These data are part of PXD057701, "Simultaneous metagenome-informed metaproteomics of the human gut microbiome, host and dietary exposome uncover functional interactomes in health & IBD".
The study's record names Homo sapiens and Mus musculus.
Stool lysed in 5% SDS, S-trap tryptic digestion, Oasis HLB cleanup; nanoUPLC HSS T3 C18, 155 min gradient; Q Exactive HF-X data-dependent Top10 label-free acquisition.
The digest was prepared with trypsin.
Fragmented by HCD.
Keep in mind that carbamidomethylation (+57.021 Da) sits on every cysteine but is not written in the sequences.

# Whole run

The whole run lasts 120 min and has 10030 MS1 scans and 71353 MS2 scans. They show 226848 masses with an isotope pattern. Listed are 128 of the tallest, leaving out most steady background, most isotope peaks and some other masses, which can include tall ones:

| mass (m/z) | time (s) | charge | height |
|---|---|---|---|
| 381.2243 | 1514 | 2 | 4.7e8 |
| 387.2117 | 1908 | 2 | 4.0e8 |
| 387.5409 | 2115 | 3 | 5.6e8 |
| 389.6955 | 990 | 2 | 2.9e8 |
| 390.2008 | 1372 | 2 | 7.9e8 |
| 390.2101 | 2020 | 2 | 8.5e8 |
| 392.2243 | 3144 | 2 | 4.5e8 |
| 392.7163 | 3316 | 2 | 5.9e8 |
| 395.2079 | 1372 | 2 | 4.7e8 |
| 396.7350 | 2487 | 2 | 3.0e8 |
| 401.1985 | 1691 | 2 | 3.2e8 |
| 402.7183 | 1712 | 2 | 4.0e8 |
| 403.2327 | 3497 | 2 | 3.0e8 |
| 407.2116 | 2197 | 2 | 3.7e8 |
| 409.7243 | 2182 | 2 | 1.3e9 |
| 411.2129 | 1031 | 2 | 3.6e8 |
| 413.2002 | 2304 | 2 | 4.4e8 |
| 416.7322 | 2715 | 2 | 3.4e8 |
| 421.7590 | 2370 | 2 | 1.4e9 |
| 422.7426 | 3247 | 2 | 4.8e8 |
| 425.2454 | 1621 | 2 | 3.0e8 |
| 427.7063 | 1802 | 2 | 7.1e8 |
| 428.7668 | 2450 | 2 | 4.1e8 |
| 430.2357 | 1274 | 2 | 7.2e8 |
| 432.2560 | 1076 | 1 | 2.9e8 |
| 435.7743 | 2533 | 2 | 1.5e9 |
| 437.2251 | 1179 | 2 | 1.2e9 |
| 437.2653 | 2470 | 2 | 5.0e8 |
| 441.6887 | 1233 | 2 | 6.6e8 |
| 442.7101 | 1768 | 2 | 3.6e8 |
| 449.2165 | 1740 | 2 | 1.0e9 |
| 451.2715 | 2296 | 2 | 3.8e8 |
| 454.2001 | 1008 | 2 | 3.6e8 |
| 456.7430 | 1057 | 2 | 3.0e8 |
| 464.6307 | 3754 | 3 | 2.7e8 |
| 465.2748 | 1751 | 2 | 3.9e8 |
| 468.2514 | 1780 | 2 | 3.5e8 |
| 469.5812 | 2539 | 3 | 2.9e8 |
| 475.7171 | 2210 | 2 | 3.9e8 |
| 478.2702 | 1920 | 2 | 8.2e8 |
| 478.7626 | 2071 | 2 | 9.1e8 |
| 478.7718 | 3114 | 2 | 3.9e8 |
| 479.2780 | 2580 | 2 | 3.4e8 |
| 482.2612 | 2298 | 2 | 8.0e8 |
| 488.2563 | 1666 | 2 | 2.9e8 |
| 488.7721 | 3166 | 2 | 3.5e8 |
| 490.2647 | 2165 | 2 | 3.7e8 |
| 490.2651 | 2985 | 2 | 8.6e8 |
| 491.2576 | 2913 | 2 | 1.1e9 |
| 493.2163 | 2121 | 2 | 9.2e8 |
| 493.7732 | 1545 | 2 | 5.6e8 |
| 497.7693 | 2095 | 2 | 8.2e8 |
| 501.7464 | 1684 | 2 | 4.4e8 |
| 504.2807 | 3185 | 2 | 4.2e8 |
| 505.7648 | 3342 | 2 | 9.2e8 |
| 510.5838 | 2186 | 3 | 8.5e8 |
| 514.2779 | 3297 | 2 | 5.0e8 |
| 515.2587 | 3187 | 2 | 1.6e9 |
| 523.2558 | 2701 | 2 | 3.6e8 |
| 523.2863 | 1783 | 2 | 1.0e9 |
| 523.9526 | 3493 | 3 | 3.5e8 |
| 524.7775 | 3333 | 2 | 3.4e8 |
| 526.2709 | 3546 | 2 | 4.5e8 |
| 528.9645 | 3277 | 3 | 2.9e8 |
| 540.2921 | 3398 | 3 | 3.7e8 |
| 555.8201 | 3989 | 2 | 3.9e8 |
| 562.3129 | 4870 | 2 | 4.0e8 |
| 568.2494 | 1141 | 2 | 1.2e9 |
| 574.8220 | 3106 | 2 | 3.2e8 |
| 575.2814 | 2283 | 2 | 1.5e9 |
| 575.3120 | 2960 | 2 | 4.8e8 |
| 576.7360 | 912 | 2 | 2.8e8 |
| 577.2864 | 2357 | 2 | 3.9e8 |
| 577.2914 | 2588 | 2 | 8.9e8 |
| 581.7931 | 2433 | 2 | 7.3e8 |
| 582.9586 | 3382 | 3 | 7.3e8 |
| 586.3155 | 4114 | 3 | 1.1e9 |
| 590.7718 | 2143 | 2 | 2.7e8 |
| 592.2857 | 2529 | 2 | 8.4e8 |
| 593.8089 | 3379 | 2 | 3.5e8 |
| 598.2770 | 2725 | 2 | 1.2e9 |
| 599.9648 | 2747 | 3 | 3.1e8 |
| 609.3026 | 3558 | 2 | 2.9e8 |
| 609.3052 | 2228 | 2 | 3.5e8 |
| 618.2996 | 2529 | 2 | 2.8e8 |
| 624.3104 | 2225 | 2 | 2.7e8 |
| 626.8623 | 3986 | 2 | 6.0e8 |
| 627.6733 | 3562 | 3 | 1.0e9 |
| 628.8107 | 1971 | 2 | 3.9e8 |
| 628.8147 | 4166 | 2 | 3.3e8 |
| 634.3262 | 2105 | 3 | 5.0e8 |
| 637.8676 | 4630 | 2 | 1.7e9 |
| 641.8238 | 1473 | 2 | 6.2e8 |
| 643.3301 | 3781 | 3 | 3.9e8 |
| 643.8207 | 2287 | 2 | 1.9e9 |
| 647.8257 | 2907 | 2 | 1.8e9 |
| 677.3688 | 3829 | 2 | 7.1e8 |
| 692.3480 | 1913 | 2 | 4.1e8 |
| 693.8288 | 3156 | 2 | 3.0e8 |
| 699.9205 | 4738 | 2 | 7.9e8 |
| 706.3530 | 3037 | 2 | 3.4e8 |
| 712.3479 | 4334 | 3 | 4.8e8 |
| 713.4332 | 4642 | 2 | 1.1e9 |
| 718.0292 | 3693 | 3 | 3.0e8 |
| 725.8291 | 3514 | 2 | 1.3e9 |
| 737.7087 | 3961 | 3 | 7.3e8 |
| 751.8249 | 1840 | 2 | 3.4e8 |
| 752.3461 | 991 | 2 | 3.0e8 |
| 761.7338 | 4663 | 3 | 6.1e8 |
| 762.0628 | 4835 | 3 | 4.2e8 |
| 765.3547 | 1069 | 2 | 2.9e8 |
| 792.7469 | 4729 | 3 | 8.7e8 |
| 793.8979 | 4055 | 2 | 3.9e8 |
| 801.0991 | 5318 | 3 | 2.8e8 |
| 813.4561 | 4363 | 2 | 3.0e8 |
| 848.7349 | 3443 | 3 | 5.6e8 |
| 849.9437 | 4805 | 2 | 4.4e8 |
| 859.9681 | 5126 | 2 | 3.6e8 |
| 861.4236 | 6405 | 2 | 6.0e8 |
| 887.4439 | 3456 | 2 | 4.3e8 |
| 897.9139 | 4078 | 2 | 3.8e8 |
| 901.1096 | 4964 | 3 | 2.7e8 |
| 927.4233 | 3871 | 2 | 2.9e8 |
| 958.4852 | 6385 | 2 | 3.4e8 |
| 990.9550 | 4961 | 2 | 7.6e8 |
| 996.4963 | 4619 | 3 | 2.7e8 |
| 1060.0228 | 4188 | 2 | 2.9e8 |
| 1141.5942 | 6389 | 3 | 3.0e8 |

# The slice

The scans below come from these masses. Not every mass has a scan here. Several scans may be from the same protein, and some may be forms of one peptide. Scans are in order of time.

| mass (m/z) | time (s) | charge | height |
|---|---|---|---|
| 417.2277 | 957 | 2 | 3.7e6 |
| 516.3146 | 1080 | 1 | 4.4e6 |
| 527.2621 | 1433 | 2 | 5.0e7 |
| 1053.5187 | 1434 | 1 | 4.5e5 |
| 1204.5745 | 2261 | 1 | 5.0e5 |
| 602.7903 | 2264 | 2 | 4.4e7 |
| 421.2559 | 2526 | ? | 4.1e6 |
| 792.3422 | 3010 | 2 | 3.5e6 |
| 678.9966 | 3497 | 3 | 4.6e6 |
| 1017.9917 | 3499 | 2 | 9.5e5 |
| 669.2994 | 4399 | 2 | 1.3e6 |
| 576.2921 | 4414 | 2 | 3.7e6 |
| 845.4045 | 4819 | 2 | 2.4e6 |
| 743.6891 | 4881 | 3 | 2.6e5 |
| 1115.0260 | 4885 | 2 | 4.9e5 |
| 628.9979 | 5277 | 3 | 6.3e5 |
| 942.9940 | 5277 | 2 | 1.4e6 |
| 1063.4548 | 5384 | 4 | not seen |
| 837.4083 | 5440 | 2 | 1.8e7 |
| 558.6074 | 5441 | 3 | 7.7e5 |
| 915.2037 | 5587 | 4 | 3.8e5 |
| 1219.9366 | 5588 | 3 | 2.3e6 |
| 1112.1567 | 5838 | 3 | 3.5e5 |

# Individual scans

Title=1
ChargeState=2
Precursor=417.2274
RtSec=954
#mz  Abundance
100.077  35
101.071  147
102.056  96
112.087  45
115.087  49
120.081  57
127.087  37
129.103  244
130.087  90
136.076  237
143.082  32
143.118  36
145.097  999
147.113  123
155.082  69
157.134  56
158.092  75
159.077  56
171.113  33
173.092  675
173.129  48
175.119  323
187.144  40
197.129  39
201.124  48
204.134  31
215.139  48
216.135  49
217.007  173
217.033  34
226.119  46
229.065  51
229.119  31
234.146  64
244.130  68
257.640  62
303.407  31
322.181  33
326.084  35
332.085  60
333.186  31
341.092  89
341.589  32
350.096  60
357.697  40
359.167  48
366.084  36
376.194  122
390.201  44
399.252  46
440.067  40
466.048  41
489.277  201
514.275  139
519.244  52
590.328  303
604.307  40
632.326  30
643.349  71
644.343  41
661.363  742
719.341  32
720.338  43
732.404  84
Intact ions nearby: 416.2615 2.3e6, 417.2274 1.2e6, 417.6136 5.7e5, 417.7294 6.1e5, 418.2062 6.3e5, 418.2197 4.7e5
Peak assignments: 175.12 is y1, 376.19 is y3, 489.28 is y4, 590.33 is y5, 661.36 is y6, 732.40 is y7, 173.09 is b2, 244.13 is b3, 158.09 is y1-NH3, 359.17 is y3-NH3, 643.35 is y6-H2O, 644.34 is y6-NH3, 322.18 is y6-H2O²⁺, 357.70 is y7-H2O²⁺, 155.08 is b2-H2O, 226.12 is b3-H2O, 145.10 is a2, 216.14 is a3, 115.09 is int. AA-CO, 143.08 is int. AA, 187.14 is int. TL-CO, 197.13 is int. TL-H2O, 215.14 is int. TL, 112.09 is Imm-R-NH3
Candidate: TAATLNSR [firm, 99%]
Source protein: trypsin (Prss3b, Q9CPN9, Mus musculus)

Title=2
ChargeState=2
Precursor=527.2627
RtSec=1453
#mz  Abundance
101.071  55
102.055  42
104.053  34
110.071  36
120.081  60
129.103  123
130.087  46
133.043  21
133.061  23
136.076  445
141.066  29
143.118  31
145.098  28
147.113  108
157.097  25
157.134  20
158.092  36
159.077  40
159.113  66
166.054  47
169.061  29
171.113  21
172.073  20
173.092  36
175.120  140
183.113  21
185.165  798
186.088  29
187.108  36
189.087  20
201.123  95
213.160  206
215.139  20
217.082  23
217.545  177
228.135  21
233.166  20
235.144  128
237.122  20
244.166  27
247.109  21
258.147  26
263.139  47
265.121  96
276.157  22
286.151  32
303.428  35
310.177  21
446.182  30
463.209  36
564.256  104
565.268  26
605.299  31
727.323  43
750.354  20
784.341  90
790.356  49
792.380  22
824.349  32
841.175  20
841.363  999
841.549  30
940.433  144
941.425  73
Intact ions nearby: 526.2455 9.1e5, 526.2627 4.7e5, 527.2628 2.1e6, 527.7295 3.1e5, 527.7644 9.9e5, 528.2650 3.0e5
Peak assignments: 175.12 is y1, 463.21 is y3, 564.26 is y4, 727.32 is y5, 784.34 is y6, 841.36 is y7, 940.43 is y8, 213.16 is b2, 158.09 is y1-NH3, 286.15 is y2-NH3, 446.18 is y3-NH3, 185.17 is a2, 129.10 is int. VG-CO, 157.10 is int. VG, 101.07 is Imm-Q, 133.04 is Imm-C(cam), 136.08 is Imm-Y
Candidate: IVGGYTCQR [firm, 99%]
Source protein: trypsin (Prss3b, Q9CPN9, Mus musculus)

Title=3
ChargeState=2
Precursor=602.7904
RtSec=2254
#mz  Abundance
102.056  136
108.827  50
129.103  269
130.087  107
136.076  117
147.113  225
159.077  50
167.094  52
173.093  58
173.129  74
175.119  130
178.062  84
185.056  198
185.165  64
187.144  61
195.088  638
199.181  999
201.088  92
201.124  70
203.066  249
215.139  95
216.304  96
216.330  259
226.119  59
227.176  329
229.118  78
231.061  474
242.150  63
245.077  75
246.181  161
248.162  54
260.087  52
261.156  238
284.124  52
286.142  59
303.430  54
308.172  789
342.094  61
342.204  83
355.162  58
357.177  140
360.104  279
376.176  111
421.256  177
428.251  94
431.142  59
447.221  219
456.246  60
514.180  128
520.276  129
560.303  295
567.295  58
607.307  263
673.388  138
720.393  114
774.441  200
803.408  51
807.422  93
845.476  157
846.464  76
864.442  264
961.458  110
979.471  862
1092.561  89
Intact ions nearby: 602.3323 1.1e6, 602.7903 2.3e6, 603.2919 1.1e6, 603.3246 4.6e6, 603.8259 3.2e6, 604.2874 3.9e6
Peak assignments: 147.11 is y1, 261.16 is y2, 447.22 is y4, 560.30 is y5, 673.39 is y6, 774.44 is y7, 845.48 is y8, 231.06 is b2, 360.10 is b3, 431.14 is b4, 129.10 is y1-H2O, 130.09 is y1-NH3, 342.09 is b3-H2O, 514.18 is b5-H2O, 203.07 is a2, 102.06 is Imm-E
Candidate: DDEATILADNK [firm, 99%]
Source protein: Immunoglobulin J chain (Jchain, P01592, Mus musculus)

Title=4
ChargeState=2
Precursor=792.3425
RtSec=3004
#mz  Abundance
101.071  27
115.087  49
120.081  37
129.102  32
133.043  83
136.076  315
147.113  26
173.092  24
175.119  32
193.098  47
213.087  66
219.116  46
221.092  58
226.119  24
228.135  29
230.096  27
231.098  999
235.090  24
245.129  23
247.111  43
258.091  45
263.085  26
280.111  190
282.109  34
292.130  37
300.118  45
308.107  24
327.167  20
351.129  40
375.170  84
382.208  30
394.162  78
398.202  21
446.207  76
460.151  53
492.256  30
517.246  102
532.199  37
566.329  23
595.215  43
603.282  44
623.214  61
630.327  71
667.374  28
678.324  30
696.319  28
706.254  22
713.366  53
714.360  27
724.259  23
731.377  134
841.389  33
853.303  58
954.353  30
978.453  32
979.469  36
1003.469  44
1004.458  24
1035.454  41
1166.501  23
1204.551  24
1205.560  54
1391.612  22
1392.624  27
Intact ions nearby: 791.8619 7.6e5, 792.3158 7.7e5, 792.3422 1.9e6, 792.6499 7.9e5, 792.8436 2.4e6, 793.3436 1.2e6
Peak assignments: 231.10 is y2, 394.16 is y3, 853.30 is y7, 954.35 is y8, 247.11 is b2, 375.17 is b3, 446.21 is b4, 517.25 is b5, 630.33 is b6, 731.38 is b7, 213.09 is y2-H2O, 623.21 is y5-H2O, 382.21 is b4-CH4SO, 566.33 is b6-CH4SO, 667.37 is b7-CH4SO, 713.37 is b7-H2O, 219.12 is a2, 228.14 is int. VQ, 282.11 is int. PDS-H2O, 300.12 is int. PDS, 460.15 is int. PDSC, 101.07 is Imm-Q, 133.04 is Imm-C(cam), 136.08 is Imm-Y
Candidate: M(ox)VQAALTPDSCYPD [firm, 99%]
Source protein: Immunoglobulin J chain (Jchain, P01592, Mus musculus)

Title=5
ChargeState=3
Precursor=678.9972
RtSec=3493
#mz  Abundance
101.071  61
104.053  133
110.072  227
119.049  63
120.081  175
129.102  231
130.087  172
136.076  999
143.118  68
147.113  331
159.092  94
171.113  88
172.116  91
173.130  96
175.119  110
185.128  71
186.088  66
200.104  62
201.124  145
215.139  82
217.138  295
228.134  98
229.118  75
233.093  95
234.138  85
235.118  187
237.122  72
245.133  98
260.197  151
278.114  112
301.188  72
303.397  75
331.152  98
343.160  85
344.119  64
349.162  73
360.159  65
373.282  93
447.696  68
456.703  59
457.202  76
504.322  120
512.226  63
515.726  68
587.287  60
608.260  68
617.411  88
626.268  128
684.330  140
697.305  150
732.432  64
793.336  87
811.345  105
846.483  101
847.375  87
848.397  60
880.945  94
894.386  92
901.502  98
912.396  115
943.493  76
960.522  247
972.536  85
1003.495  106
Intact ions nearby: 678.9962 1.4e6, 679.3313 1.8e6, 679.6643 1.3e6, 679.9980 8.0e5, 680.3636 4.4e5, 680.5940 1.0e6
Peak assignments: 147.11 is y1, 260.20 is y2, 373.28 is y3, 504.32 is y4, 617.41 is y5, 732.43 is y6, 846.48 is y7, 960.52 is y8, 235.12 is b2, 349.16 is b3, 512.23 is b4, 626.27 is b5, 697.31 is b6, 811.35 is b7, 912.40 is b8, 456.70 is b8²⁺, 129.10 is y1-H2O, 130.09 is y1-NH3, 943.49 is y8-NH3, 331.15 is b3-H2O, 608.26 is b5-H2O, 793.34 is b7-H2O, 894.39 is b8-H2O, 447.70 is b8-H2O²⁺, 186.09 is int. NA, 201.12 is int. DI-CO, 217.14 is int. IM-CO, 229.12 is int. DI, 245.13 is int. IM, 278.11 is int. NY, 343.16 is int. NDI, 344.12 is int. NND, 360.16 is int. DIM, 457.20 is int. NNDI, 104.05 is Imm-M, 110.07 is Imm-H, 136.08 is Imm-Y
Candidate: HPNYNANTYNNDIMLIK [firm, 99%]
Source protein: trypsin (Prss3b, Q9CPN9, Mus musculus)

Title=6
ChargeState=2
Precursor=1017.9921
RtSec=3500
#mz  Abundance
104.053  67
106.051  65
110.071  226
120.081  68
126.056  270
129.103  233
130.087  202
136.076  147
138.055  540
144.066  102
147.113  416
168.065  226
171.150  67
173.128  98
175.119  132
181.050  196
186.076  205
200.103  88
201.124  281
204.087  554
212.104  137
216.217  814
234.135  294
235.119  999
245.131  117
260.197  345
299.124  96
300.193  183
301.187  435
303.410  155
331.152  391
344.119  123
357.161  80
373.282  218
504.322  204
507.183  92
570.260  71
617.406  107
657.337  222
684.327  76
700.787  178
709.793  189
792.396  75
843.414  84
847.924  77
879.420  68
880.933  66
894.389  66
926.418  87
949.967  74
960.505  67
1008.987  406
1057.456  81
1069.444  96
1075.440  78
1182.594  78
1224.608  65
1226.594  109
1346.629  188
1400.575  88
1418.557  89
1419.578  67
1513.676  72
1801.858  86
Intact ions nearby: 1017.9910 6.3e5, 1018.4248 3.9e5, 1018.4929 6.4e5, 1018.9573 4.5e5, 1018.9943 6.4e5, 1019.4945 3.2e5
Same neutral mass as scan 5, in a different charge state and at about the same time. The peaks in common include that scan's b2, y1, y2, y3, y4, y5 and y8.
Peak assignments: 147.11 is y1, 260.20 is y2, 373.28 is y3, 504.32 is y4, 617.41 is y5, 960.51 is y8, 235.12 is b2, 1418.56 is b12, 709.79 is b12²⁺, 129.10 is y1-H2O, 130.09 is y1-NH3, 331.15 is b3-H2O, 894.39 is b8-H2O, 1057.46 is b9-H2O, 1400.58 is b12-H2O, 700.79 is b12-H2O²⁺, 1008.99 is prec-H2O²⁺, 344.12 is int. NND, 507.18 is int. YNND, 104.05 is Imm-M, 110.07 is Imm-H, 136.08 is Imm-Y
Candidate: HPNYNANTYNNDIMLIK [firm, 99%]
Source protein: trypsin (Prss3b, Q9CPN9, Mus musculus)

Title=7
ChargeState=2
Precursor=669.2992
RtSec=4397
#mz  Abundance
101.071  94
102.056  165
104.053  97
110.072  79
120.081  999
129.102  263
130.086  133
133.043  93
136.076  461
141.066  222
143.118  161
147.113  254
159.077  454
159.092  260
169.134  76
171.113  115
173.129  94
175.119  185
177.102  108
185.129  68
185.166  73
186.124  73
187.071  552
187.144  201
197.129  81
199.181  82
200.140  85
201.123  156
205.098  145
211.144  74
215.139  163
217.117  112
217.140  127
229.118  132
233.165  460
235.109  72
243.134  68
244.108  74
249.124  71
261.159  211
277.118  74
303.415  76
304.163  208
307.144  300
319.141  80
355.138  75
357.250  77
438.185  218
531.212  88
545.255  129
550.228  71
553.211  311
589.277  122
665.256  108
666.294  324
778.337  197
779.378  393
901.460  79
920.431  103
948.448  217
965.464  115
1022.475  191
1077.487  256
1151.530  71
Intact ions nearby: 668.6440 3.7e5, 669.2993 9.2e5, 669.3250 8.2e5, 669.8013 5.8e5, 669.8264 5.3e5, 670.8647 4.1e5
Peak assignments: 147.11 is y1, 307.14 is y2, 438.19 is y3, 553.21 is y4, 666.29 is y5, 779.38 is y6, 965.46 is y7, 1022.48 is y8, 1151.53 is y9, 187.07 is b2, 129.10 is y1-H2O, 130.09 is y1-NH3, 159.08 is a2, 102.06 is Imm-E, 104.05 is Imm-M, 133.04 is Imm-C(cam), 159.09 is Imm-W
Candidate: GEEGWLLDMCK [firm, 99%]
Source protein: Pancreatic lipase-related protein 2 (Pnliprp2, P17892, Mus musculus)

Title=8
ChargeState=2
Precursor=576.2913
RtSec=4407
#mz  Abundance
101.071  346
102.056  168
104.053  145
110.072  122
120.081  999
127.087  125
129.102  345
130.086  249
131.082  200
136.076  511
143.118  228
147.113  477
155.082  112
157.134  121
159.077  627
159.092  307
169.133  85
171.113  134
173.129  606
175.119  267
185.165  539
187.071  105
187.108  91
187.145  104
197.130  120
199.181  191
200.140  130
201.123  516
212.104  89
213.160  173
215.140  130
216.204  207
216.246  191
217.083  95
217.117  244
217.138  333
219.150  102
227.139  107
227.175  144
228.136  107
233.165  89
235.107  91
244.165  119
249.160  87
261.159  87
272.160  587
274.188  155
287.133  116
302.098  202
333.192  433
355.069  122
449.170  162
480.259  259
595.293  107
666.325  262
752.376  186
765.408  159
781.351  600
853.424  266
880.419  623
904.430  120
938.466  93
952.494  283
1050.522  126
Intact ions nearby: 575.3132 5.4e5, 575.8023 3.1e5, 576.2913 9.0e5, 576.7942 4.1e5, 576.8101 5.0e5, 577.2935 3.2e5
Peak assignments: -
Candidate: unknown

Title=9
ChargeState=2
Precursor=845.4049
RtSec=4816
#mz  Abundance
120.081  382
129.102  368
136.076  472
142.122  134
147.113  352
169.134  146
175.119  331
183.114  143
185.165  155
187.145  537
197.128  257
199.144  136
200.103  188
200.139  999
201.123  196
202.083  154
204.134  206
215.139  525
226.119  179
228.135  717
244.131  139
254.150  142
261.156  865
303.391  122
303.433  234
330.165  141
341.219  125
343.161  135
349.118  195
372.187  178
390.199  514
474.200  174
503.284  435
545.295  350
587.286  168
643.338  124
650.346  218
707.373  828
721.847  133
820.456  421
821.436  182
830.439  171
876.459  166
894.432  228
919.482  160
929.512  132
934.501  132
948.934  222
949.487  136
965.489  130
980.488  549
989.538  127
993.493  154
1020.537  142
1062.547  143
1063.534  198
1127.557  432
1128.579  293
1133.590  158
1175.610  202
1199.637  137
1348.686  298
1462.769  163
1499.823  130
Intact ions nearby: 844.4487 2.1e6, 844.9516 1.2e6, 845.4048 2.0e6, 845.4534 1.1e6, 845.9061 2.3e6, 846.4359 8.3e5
Peak assignments: 147.11 is y1, 204.13 is y2, 261.16 is y3, 390.20 is y4, 503.28 is y5, 650.35 is y6, 707.37 is y7, 820.46 is y8, 980.49 is y9, 1127.56 is y10, 215.14 is b2, 129.10 is y1-H2O, 244.13 is y3-NH3, 372.19 is y4-H2O, 197.13 is b2-H2O, 187.15 is a2, 202.08 is int. SN, 349.12 is int. SNM(ox), 120.08 is Imm-F
Candidate: ITSNM(ox)FCLGFLEGGK [firm, 99%]
Source protein: trypsin (Prss3b, Q9CPN9, Mus musculus)

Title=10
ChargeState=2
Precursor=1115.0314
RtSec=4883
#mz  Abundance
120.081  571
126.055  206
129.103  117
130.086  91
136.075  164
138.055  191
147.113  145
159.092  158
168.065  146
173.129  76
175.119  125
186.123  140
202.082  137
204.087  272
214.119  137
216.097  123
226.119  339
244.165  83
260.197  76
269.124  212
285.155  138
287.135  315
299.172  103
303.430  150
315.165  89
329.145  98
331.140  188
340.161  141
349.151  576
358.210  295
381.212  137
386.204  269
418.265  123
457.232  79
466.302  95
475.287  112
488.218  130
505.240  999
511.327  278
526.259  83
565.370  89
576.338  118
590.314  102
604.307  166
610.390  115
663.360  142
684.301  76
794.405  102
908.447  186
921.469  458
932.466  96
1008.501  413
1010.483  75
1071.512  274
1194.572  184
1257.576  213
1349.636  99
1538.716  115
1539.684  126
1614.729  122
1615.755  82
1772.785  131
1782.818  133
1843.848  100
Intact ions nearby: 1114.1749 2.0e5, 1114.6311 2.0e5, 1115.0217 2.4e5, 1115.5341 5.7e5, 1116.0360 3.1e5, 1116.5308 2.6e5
Peak assignments: 147.11 is y1, 260.20 is y2, 475.29 is y4, 590.31 is y5, 921.47 is y8, 1008.50 is y9, 1194.57 is y10, 1538.72 is y13, 202.08 is b2, 349.15 is b3, 505.24 is b5, 129.10 is y1-H2O, 130.09 is y1-NH3, 331.14 is b3-H2O, 488.22 is b5-NH3, 120.08 is Imm-F, 136.08 is Imm-Y, 159.09 is Imm-W
Candidate: NSFVGWNTEWSPYADQSIK [good, 90%]
Source protein: Angiotensin-converting enzyme 2 (Ace2, Q8R0I0, Mus musculus)

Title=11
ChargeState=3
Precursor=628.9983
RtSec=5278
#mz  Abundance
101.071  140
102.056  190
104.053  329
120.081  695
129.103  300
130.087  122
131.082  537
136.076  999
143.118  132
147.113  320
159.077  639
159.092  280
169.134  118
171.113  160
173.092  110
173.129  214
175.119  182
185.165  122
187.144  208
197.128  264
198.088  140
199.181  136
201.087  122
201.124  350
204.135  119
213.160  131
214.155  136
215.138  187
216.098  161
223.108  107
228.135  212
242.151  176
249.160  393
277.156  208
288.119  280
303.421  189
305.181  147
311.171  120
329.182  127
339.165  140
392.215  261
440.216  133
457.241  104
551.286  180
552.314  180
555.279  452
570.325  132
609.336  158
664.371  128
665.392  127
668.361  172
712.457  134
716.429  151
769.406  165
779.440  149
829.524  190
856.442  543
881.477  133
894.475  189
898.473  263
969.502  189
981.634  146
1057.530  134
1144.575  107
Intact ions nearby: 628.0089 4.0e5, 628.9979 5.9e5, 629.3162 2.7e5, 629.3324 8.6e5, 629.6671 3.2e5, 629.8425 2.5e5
Peak assignments: 147.11 is y1, 204.14 is y2, 305.18 is y3, 392.22 is y4, 555.28 is y5, 668.36 is y6, 769.41 is y7, 856.44 is y8, 242.15 is b2, 457.24 is b4, 570.33 is b5, 129.10 is y1-H2O, 130.09 is y1-NH3, 339.17 is b3-NH3, 440.22 is b4-NH3, 552.31 is b5-H2O, 665.39 is b6-H2O, 779.44 is b7-H2O, 881.48 is b8-NH3, 101.07 is a1, 214.16 is a2, 311.17 is int. LNT-H2O, 329.18 is int. LNT, 104.05 is Imm-M, 136.08 is Imm-Y
Candidate: QLNTILNTMSTIYSTGK [firm, 99%]
Source protein: Angiotensin-converting enzyme 2 (Ace2, Q8R0I0, Mus musculus)

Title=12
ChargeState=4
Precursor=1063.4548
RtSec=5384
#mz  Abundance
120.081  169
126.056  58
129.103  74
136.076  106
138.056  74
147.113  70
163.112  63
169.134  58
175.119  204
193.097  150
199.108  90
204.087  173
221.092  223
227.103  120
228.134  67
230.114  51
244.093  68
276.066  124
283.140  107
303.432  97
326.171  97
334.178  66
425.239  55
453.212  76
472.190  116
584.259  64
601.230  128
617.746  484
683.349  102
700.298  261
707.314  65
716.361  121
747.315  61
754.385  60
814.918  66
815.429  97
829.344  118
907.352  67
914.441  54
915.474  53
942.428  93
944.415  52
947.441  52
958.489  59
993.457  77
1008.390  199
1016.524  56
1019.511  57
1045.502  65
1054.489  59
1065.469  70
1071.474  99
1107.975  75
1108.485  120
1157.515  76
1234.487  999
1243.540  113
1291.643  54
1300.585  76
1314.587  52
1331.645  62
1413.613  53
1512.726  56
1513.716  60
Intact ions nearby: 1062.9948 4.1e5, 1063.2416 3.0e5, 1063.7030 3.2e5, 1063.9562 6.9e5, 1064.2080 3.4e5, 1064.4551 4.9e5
Peak assignments: 175.12 is y1, 453.21 is y3, 584.26 is y4, 747.32 is y5, 907.35 is y6, 1008.39 is y7, 1234.49 is y9, 617.75 is y9²⁺, 276.07 is b2, 472.19 is b4, 601.23 is b5, 700.30 is b6, 829.34 is b7, 942.43 is b8, 1071.47 is b9, 1413.61 is b12, 199.11 is int. PE-CO, 227.10 is int. PE, 228.13 is int. QV, 230.11 is int. TQ, 244.09 is int. DQ, 326.17 is int. PVE, 425.24 is int. PVEV, 136.08 is Imm-Y
Candidate: CDPVEVELEDQVVTATQSNICNEDDGVPETCYMYDR [good, 90%]
Source protein: Immunoglobulin J chain (Jchain, P01592, Mus musculus)

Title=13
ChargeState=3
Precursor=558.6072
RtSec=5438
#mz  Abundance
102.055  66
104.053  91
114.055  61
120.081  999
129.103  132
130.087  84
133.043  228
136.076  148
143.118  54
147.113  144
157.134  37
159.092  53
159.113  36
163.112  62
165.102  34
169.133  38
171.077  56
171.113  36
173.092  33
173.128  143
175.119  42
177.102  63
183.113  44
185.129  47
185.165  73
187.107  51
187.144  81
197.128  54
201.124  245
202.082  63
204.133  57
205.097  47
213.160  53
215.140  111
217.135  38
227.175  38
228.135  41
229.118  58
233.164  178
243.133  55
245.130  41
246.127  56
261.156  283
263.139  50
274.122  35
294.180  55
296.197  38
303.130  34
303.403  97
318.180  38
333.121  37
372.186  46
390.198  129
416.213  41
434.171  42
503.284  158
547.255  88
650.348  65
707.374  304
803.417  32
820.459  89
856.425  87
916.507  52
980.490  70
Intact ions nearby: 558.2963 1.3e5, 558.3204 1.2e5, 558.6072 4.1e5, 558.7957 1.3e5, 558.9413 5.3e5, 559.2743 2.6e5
Compared with scan 9, this peptide measures about 16.00 Da lighter. The peaks in common include that scan's y2, y3, y4, y5, y6, y7, y8 and y9.
Peak assignments: 147.11 is y1, 204.13 is y2, 261.16 is y3, 390.20 is y4, 503.28 is y5, 650.35 is y6, 707.37 is y7, 820.46 is y8, 980.49 is y9, 215.14 is b2, 416.21 is b4, 547.26 is b5, 129.10 is y1-H2O, 130.09 is y1-NH3, 187.11 is y2-NH3, 372.19 is y4-H2O, 197.13 is b2-H2O, 187.14 is a2, 143.12 is int. LG-CO, 171.11 is int. LG, 177.10 is int. GF-CO, 202.08 is int. SN, 205.10 is int. GF, 243.13 is int. LE, 246.13 is int. CL-CO, 274.12 is int. CL, 303.13 is int. TSN, 318.18 is int. LGF, 333.12 is int. SNM, 434.17 is int. TSNM, 102.06 is Imm-E, 104.05 is Imm-M, 120.08 is Imm-F, 133.04 is Imm-C(cam)
Candidate: ITSNMFCLGFLEGGK [firm, 99%]
Source protein: trypsin (Prss3b, Q9CPN9, Mus musculus)

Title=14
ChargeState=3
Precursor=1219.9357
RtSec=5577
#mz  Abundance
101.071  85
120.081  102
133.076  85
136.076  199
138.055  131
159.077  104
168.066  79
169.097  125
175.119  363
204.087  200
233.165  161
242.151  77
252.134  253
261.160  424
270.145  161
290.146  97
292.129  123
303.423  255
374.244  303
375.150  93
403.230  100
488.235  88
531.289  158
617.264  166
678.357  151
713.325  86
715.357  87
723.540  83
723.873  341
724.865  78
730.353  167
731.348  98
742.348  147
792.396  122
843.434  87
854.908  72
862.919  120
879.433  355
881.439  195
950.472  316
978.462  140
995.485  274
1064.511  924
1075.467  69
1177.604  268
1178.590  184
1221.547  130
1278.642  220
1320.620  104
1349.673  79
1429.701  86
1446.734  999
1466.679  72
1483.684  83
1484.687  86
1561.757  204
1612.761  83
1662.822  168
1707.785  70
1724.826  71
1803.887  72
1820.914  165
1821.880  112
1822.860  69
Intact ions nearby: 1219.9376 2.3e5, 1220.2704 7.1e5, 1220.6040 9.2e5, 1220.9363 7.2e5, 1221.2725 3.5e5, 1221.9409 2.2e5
Peak assignments: 175.12 is y1, 290.15 is y2, 403.23 is y3, 531.29 is y4, 678.36 is y5, 792.40 is y6, 879.43 is y7, 950.47 is y8, 1064.51 is y9, 1177.60 is y10, 1278.64 is y11, 1349.67 is y12, 1446.73 is y13, 723.87 is y13²⁺, 1561.76 is y14, 1662.82 is y15, 261.16 is b2, 374.24 is b3, 881.44 is b7, 995.49 is b8, 1320.62 is b11, 1483.68 is b12, 1724.83 is b14, 1429.70 is y13-NH3, 715.36 is y13-NH3²⁺, 978.46 is b8-NH3, 1707.79 is b14-NH3, 233.17 is a2, 159.08 is int. SA, 169.10 is int. PA, 242.15 is int. QI, 252.13 is int. PAT-H2O, 270.15 is int. PAT, 292.13 is int. YQ, 375.15 is int. SATD, 617.26 is int. PNNYQ, 730.35 is int. PNNYQI, 101.07 is Imm-Q, 120.08 is Imm-F, 136.08 is Imm-Y, 1484.69 is b12 iso1
Candidate: FLLYTNENPNNYQIISATDPATINASNFQLDR [firm, 99%]
Source protein: Pancreatic lipase-related protein 2 (Pnliprp2, P17892, Mus musculus)

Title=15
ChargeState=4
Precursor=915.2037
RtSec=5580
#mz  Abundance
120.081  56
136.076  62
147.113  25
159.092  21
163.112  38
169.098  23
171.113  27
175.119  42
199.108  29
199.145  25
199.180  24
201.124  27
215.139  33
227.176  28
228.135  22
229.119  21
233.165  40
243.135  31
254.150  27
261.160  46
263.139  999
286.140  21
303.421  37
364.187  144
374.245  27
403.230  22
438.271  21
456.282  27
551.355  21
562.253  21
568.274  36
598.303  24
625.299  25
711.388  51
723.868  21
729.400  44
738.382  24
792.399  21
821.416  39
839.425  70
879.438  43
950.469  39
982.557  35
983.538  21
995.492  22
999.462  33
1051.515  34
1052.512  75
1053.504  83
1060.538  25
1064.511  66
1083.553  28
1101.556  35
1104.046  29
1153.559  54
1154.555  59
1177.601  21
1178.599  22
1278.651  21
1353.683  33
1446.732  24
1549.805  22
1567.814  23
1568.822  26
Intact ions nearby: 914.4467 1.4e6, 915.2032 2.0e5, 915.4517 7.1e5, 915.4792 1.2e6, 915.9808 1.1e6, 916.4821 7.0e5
Same neutral mass as scan 14, at another charge and at about the same time. Shared peaks include that scan's y6, y7, y8, y9, y10, y11, y13 and y13²⁺.
Peak assignments: 175.12 is y1, 403.23 is y3, 792.40 is y6, 879.44 is y7, 950.47 is y8, 1064.51 is y9, 1177.60 is y10, 1278.65 is y11, 1446.73 is y13, 723.87 is y13²⁺, 261.16 is b2, 374.25 is b3, 995.49 is b8, 233.17 is a2, 120.08 is Imm-F, 136.08 is Imm-Y, 1178.60 is y10 iso1
Candidate: FLLYTNENPNNYQIISATDPATINASNFQLDR [good, 90%]
Source protein: Pancreatic lipase-related protein 2 (Pnliprp2, P17892, Mus musculus)

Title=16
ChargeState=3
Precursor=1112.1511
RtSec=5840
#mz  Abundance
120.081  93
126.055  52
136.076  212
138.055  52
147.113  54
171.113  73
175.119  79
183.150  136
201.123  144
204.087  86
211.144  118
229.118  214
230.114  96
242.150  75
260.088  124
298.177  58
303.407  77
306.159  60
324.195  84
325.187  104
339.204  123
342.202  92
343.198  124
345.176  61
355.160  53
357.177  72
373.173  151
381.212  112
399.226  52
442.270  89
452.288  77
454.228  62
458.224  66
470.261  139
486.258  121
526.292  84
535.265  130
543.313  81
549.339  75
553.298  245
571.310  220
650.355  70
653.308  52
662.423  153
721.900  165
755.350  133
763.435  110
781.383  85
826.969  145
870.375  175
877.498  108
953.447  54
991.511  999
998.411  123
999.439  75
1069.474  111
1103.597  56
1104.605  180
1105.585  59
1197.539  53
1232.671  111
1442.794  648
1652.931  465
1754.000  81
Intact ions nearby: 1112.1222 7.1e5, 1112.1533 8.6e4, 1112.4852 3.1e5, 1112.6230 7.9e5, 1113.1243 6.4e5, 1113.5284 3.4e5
Peak assignments: 175.12 is y1, 306.16 is y2, 535.27 is y5, 755.35 is y7, 870.38 is y8, 1069.47 is y10, 1197.54 is y11, 260.09 is b3, 373.17 is b4, 486.26 is b5, 355.16 is b4-H2O, 345.18 is a4, 120.08 is Imm-F, 136.08 is Imm-Y
Candidate: SGDLIFDPVTAFDSGEYYCQAQN(deam)GYGTAMR [good, 90%]
Source protein: Junctional adhesion molecule A (F11r, O88792, Mus musculus)

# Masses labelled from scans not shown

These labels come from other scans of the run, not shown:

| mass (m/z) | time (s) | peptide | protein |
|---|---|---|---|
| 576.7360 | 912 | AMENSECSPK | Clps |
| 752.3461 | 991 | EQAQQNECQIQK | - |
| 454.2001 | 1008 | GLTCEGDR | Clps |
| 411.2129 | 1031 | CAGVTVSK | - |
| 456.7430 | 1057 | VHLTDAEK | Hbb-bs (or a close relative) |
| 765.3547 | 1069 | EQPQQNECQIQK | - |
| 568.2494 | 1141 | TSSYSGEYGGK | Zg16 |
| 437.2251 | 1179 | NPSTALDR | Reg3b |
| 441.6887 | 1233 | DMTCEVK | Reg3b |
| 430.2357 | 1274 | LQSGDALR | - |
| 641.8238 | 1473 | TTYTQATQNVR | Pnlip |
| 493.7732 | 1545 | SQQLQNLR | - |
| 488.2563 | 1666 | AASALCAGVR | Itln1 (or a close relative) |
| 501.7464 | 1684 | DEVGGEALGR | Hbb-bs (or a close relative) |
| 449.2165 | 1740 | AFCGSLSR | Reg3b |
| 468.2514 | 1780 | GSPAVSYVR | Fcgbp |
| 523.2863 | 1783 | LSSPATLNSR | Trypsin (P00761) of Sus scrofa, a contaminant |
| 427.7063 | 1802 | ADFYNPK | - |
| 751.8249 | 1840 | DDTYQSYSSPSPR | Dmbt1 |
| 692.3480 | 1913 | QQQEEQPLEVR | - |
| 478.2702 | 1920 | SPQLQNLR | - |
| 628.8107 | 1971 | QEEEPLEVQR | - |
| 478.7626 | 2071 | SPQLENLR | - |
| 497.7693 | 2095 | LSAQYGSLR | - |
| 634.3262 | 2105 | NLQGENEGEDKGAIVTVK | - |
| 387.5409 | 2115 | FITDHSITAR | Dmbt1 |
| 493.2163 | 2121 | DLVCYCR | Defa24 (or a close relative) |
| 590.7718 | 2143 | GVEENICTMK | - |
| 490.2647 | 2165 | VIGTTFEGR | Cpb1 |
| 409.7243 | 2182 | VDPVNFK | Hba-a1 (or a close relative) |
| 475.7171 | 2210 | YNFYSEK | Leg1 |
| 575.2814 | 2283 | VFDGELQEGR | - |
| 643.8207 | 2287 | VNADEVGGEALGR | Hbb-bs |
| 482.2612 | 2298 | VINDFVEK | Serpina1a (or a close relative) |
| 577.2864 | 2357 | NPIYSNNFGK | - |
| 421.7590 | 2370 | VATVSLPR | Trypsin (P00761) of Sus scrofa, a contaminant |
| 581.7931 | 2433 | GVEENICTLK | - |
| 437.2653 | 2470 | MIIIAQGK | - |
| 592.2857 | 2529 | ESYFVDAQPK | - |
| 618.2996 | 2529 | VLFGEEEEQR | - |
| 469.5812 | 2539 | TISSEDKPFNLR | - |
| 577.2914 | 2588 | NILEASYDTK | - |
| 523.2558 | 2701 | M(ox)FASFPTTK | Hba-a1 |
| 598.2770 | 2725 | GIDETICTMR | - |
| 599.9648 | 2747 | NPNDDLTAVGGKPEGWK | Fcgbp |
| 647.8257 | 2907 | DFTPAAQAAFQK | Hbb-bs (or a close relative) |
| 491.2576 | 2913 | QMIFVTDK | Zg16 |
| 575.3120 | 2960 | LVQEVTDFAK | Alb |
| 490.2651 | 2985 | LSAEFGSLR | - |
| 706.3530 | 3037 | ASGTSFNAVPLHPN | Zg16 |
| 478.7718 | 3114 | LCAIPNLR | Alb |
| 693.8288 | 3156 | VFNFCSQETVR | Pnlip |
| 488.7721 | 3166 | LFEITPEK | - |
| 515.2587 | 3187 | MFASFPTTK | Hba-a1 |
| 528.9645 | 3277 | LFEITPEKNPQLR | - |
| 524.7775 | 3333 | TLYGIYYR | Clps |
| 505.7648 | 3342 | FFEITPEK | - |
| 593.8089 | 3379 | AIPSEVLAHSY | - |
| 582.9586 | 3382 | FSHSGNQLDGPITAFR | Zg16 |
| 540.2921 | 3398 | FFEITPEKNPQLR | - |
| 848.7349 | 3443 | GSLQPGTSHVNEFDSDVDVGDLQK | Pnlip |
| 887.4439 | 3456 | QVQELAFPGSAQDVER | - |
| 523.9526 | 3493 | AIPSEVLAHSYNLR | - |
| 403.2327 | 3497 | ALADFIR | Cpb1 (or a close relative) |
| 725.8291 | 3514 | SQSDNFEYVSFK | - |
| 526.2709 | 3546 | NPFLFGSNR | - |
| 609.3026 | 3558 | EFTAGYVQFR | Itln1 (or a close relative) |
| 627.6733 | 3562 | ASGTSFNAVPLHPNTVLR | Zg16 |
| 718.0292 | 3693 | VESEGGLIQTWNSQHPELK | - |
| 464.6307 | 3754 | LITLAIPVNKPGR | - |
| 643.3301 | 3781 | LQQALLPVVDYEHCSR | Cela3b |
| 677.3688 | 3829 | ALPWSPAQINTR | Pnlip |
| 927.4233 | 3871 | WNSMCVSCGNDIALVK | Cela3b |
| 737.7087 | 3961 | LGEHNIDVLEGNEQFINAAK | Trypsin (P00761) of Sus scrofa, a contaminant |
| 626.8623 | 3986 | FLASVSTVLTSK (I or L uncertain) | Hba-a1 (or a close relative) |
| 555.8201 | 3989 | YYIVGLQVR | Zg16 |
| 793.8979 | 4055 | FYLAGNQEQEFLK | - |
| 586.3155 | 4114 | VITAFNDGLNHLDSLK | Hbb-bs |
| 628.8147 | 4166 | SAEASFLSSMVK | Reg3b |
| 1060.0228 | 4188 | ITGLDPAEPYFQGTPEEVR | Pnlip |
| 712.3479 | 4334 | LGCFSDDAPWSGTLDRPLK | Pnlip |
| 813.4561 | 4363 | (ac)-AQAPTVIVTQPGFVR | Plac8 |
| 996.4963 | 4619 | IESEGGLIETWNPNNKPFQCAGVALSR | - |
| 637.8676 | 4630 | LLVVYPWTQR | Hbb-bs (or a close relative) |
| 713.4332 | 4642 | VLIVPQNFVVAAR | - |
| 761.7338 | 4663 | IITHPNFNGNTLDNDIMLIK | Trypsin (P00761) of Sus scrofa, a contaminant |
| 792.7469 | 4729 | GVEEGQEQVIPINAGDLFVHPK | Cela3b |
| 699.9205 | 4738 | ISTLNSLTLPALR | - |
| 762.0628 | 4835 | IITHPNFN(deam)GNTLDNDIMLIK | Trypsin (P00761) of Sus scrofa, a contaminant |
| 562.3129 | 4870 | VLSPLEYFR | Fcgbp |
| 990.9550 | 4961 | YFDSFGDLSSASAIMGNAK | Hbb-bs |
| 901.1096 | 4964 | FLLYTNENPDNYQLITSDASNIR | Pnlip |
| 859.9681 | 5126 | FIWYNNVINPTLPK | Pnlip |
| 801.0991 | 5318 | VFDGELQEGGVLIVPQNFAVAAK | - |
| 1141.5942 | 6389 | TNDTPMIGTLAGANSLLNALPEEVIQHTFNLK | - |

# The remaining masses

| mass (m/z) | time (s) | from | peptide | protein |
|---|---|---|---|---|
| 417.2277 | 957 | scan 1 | TAATLNSR | Prss3b |
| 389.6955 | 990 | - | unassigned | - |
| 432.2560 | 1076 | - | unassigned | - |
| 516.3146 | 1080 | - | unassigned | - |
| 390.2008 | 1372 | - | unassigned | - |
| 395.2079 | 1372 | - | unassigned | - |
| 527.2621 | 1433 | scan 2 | IVGGYTCQR | Prss3b |
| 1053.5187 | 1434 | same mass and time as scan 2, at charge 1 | IVGGYTCQR | Prss3b |
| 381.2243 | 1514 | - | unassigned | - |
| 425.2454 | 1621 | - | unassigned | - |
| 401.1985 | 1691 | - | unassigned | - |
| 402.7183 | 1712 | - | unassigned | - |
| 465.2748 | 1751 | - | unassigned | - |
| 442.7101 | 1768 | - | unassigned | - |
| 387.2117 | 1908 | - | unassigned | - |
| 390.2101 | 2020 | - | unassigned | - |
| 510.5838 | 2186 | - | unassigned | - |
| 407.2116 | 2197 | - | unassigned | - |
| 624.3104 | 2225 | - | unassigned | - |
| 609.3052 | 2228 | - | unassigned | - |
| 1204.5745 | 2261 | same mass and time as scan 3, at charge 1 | DDEATILADNK | Jchain |
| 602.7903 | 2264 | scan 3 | DDEATILADNK | Jchain |
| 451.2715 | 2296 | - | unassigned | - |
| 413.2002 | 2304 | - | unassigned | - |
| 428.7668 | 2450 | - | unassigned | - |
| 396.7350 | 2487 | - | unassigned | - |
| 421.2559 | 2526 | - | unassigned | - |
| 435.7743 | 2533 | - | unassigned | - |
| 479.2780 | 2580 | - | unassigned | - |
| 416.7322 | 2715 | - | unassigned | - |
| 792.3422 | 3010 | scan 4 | M(ox)VQAALTPDSCYPD | Jchain |
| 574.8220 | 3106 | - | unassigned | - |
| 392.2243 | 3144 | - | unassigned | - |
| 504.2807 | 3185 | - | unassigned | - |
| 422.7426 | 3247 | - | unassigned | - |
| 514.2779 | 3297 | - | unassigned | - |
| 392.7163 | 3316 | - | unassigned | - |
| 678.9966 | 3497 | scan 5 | HPNYNANTYNNDIMLIK | Prss3b |
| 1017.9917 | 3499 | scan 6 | HPNYNANTYNNDIMLIK | Prss3b |
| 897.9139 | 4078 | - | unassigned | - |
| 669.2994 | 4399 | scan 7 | GEEGWLLDMCK | Pnliprp2 |
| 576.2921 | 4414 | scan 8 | unassigned | - |
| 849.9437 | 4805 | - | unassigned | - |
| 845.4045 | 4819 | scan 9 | ITSNM(ox)FCLGFLEGGK | Prss3b |
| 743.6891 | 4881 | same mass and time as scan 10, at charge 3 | NSFVGWNTEWSPYADQSIK | Ace2 |
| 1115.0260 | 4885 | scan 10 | NSFVGWNTEWSPYADQSIK | Ace2 |
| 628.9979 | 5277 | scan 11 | QLNTILNTMSTIYSTGK | Ace2 |
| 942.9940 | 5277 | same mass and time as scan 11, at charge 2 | QLNTILNTMSTIYSTGK | Ace2 |
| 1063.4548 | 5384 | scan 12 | CDPVEVELEDQVVTATQSNICNEDDGVPETCYMYDR | Jchain |
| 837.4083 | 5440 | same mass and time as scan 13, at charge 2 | ITSNMFCLGFLEGGK | Prss3b |
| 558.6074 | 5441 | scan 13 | ITSNMFCLGFLEGGK | Prss3b |
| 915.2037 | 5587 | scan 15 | FLLYTNENPNNYQIISATDPATINASNFQLDR | Pnliprp2 |
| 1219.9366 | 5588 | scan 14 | FLLYTNENPNNYQIISATDPATINASNFQLDR | Pnliprp2 |
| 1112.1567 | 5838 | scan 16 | SGDLIFDPVTAFDSGEYYCQAQN(deam)GYGTAMR | F11r |
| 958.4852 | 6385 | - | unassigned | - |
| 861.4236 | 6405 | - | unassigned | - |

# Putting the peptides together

- Scans 1, 2, 5, 6, 9 and 13: 4 peptides of trypsin (Prss3b, Q9CPN9, Mus musculus). These scans cover residues 25-33, 97-113, 116-123 and 180-194 of its 247 residues.
- Scans 3, 4 and 12: 3 peptides of Immunoglobulin J chain (Jchain, P01592, Mus musculus). These scans cover residues 23-33, 93-128 and 146-159 of its 159 residues.
- Scans 7, 14 and 15: 2 peptides of Pancreatic lipase-related protein 2 (Pnliprp2, P17892, Mus musculus). These scans cover residues 69-100 and 113-123 of its 482 residues.
- Scans 10 and 11: 2 peptides of Angiotensin-converting enzyme 2 (Ace2, Q8R0I0, Mus musculus). These scans cover residues 115-131 and 601-619 of its 805 residues.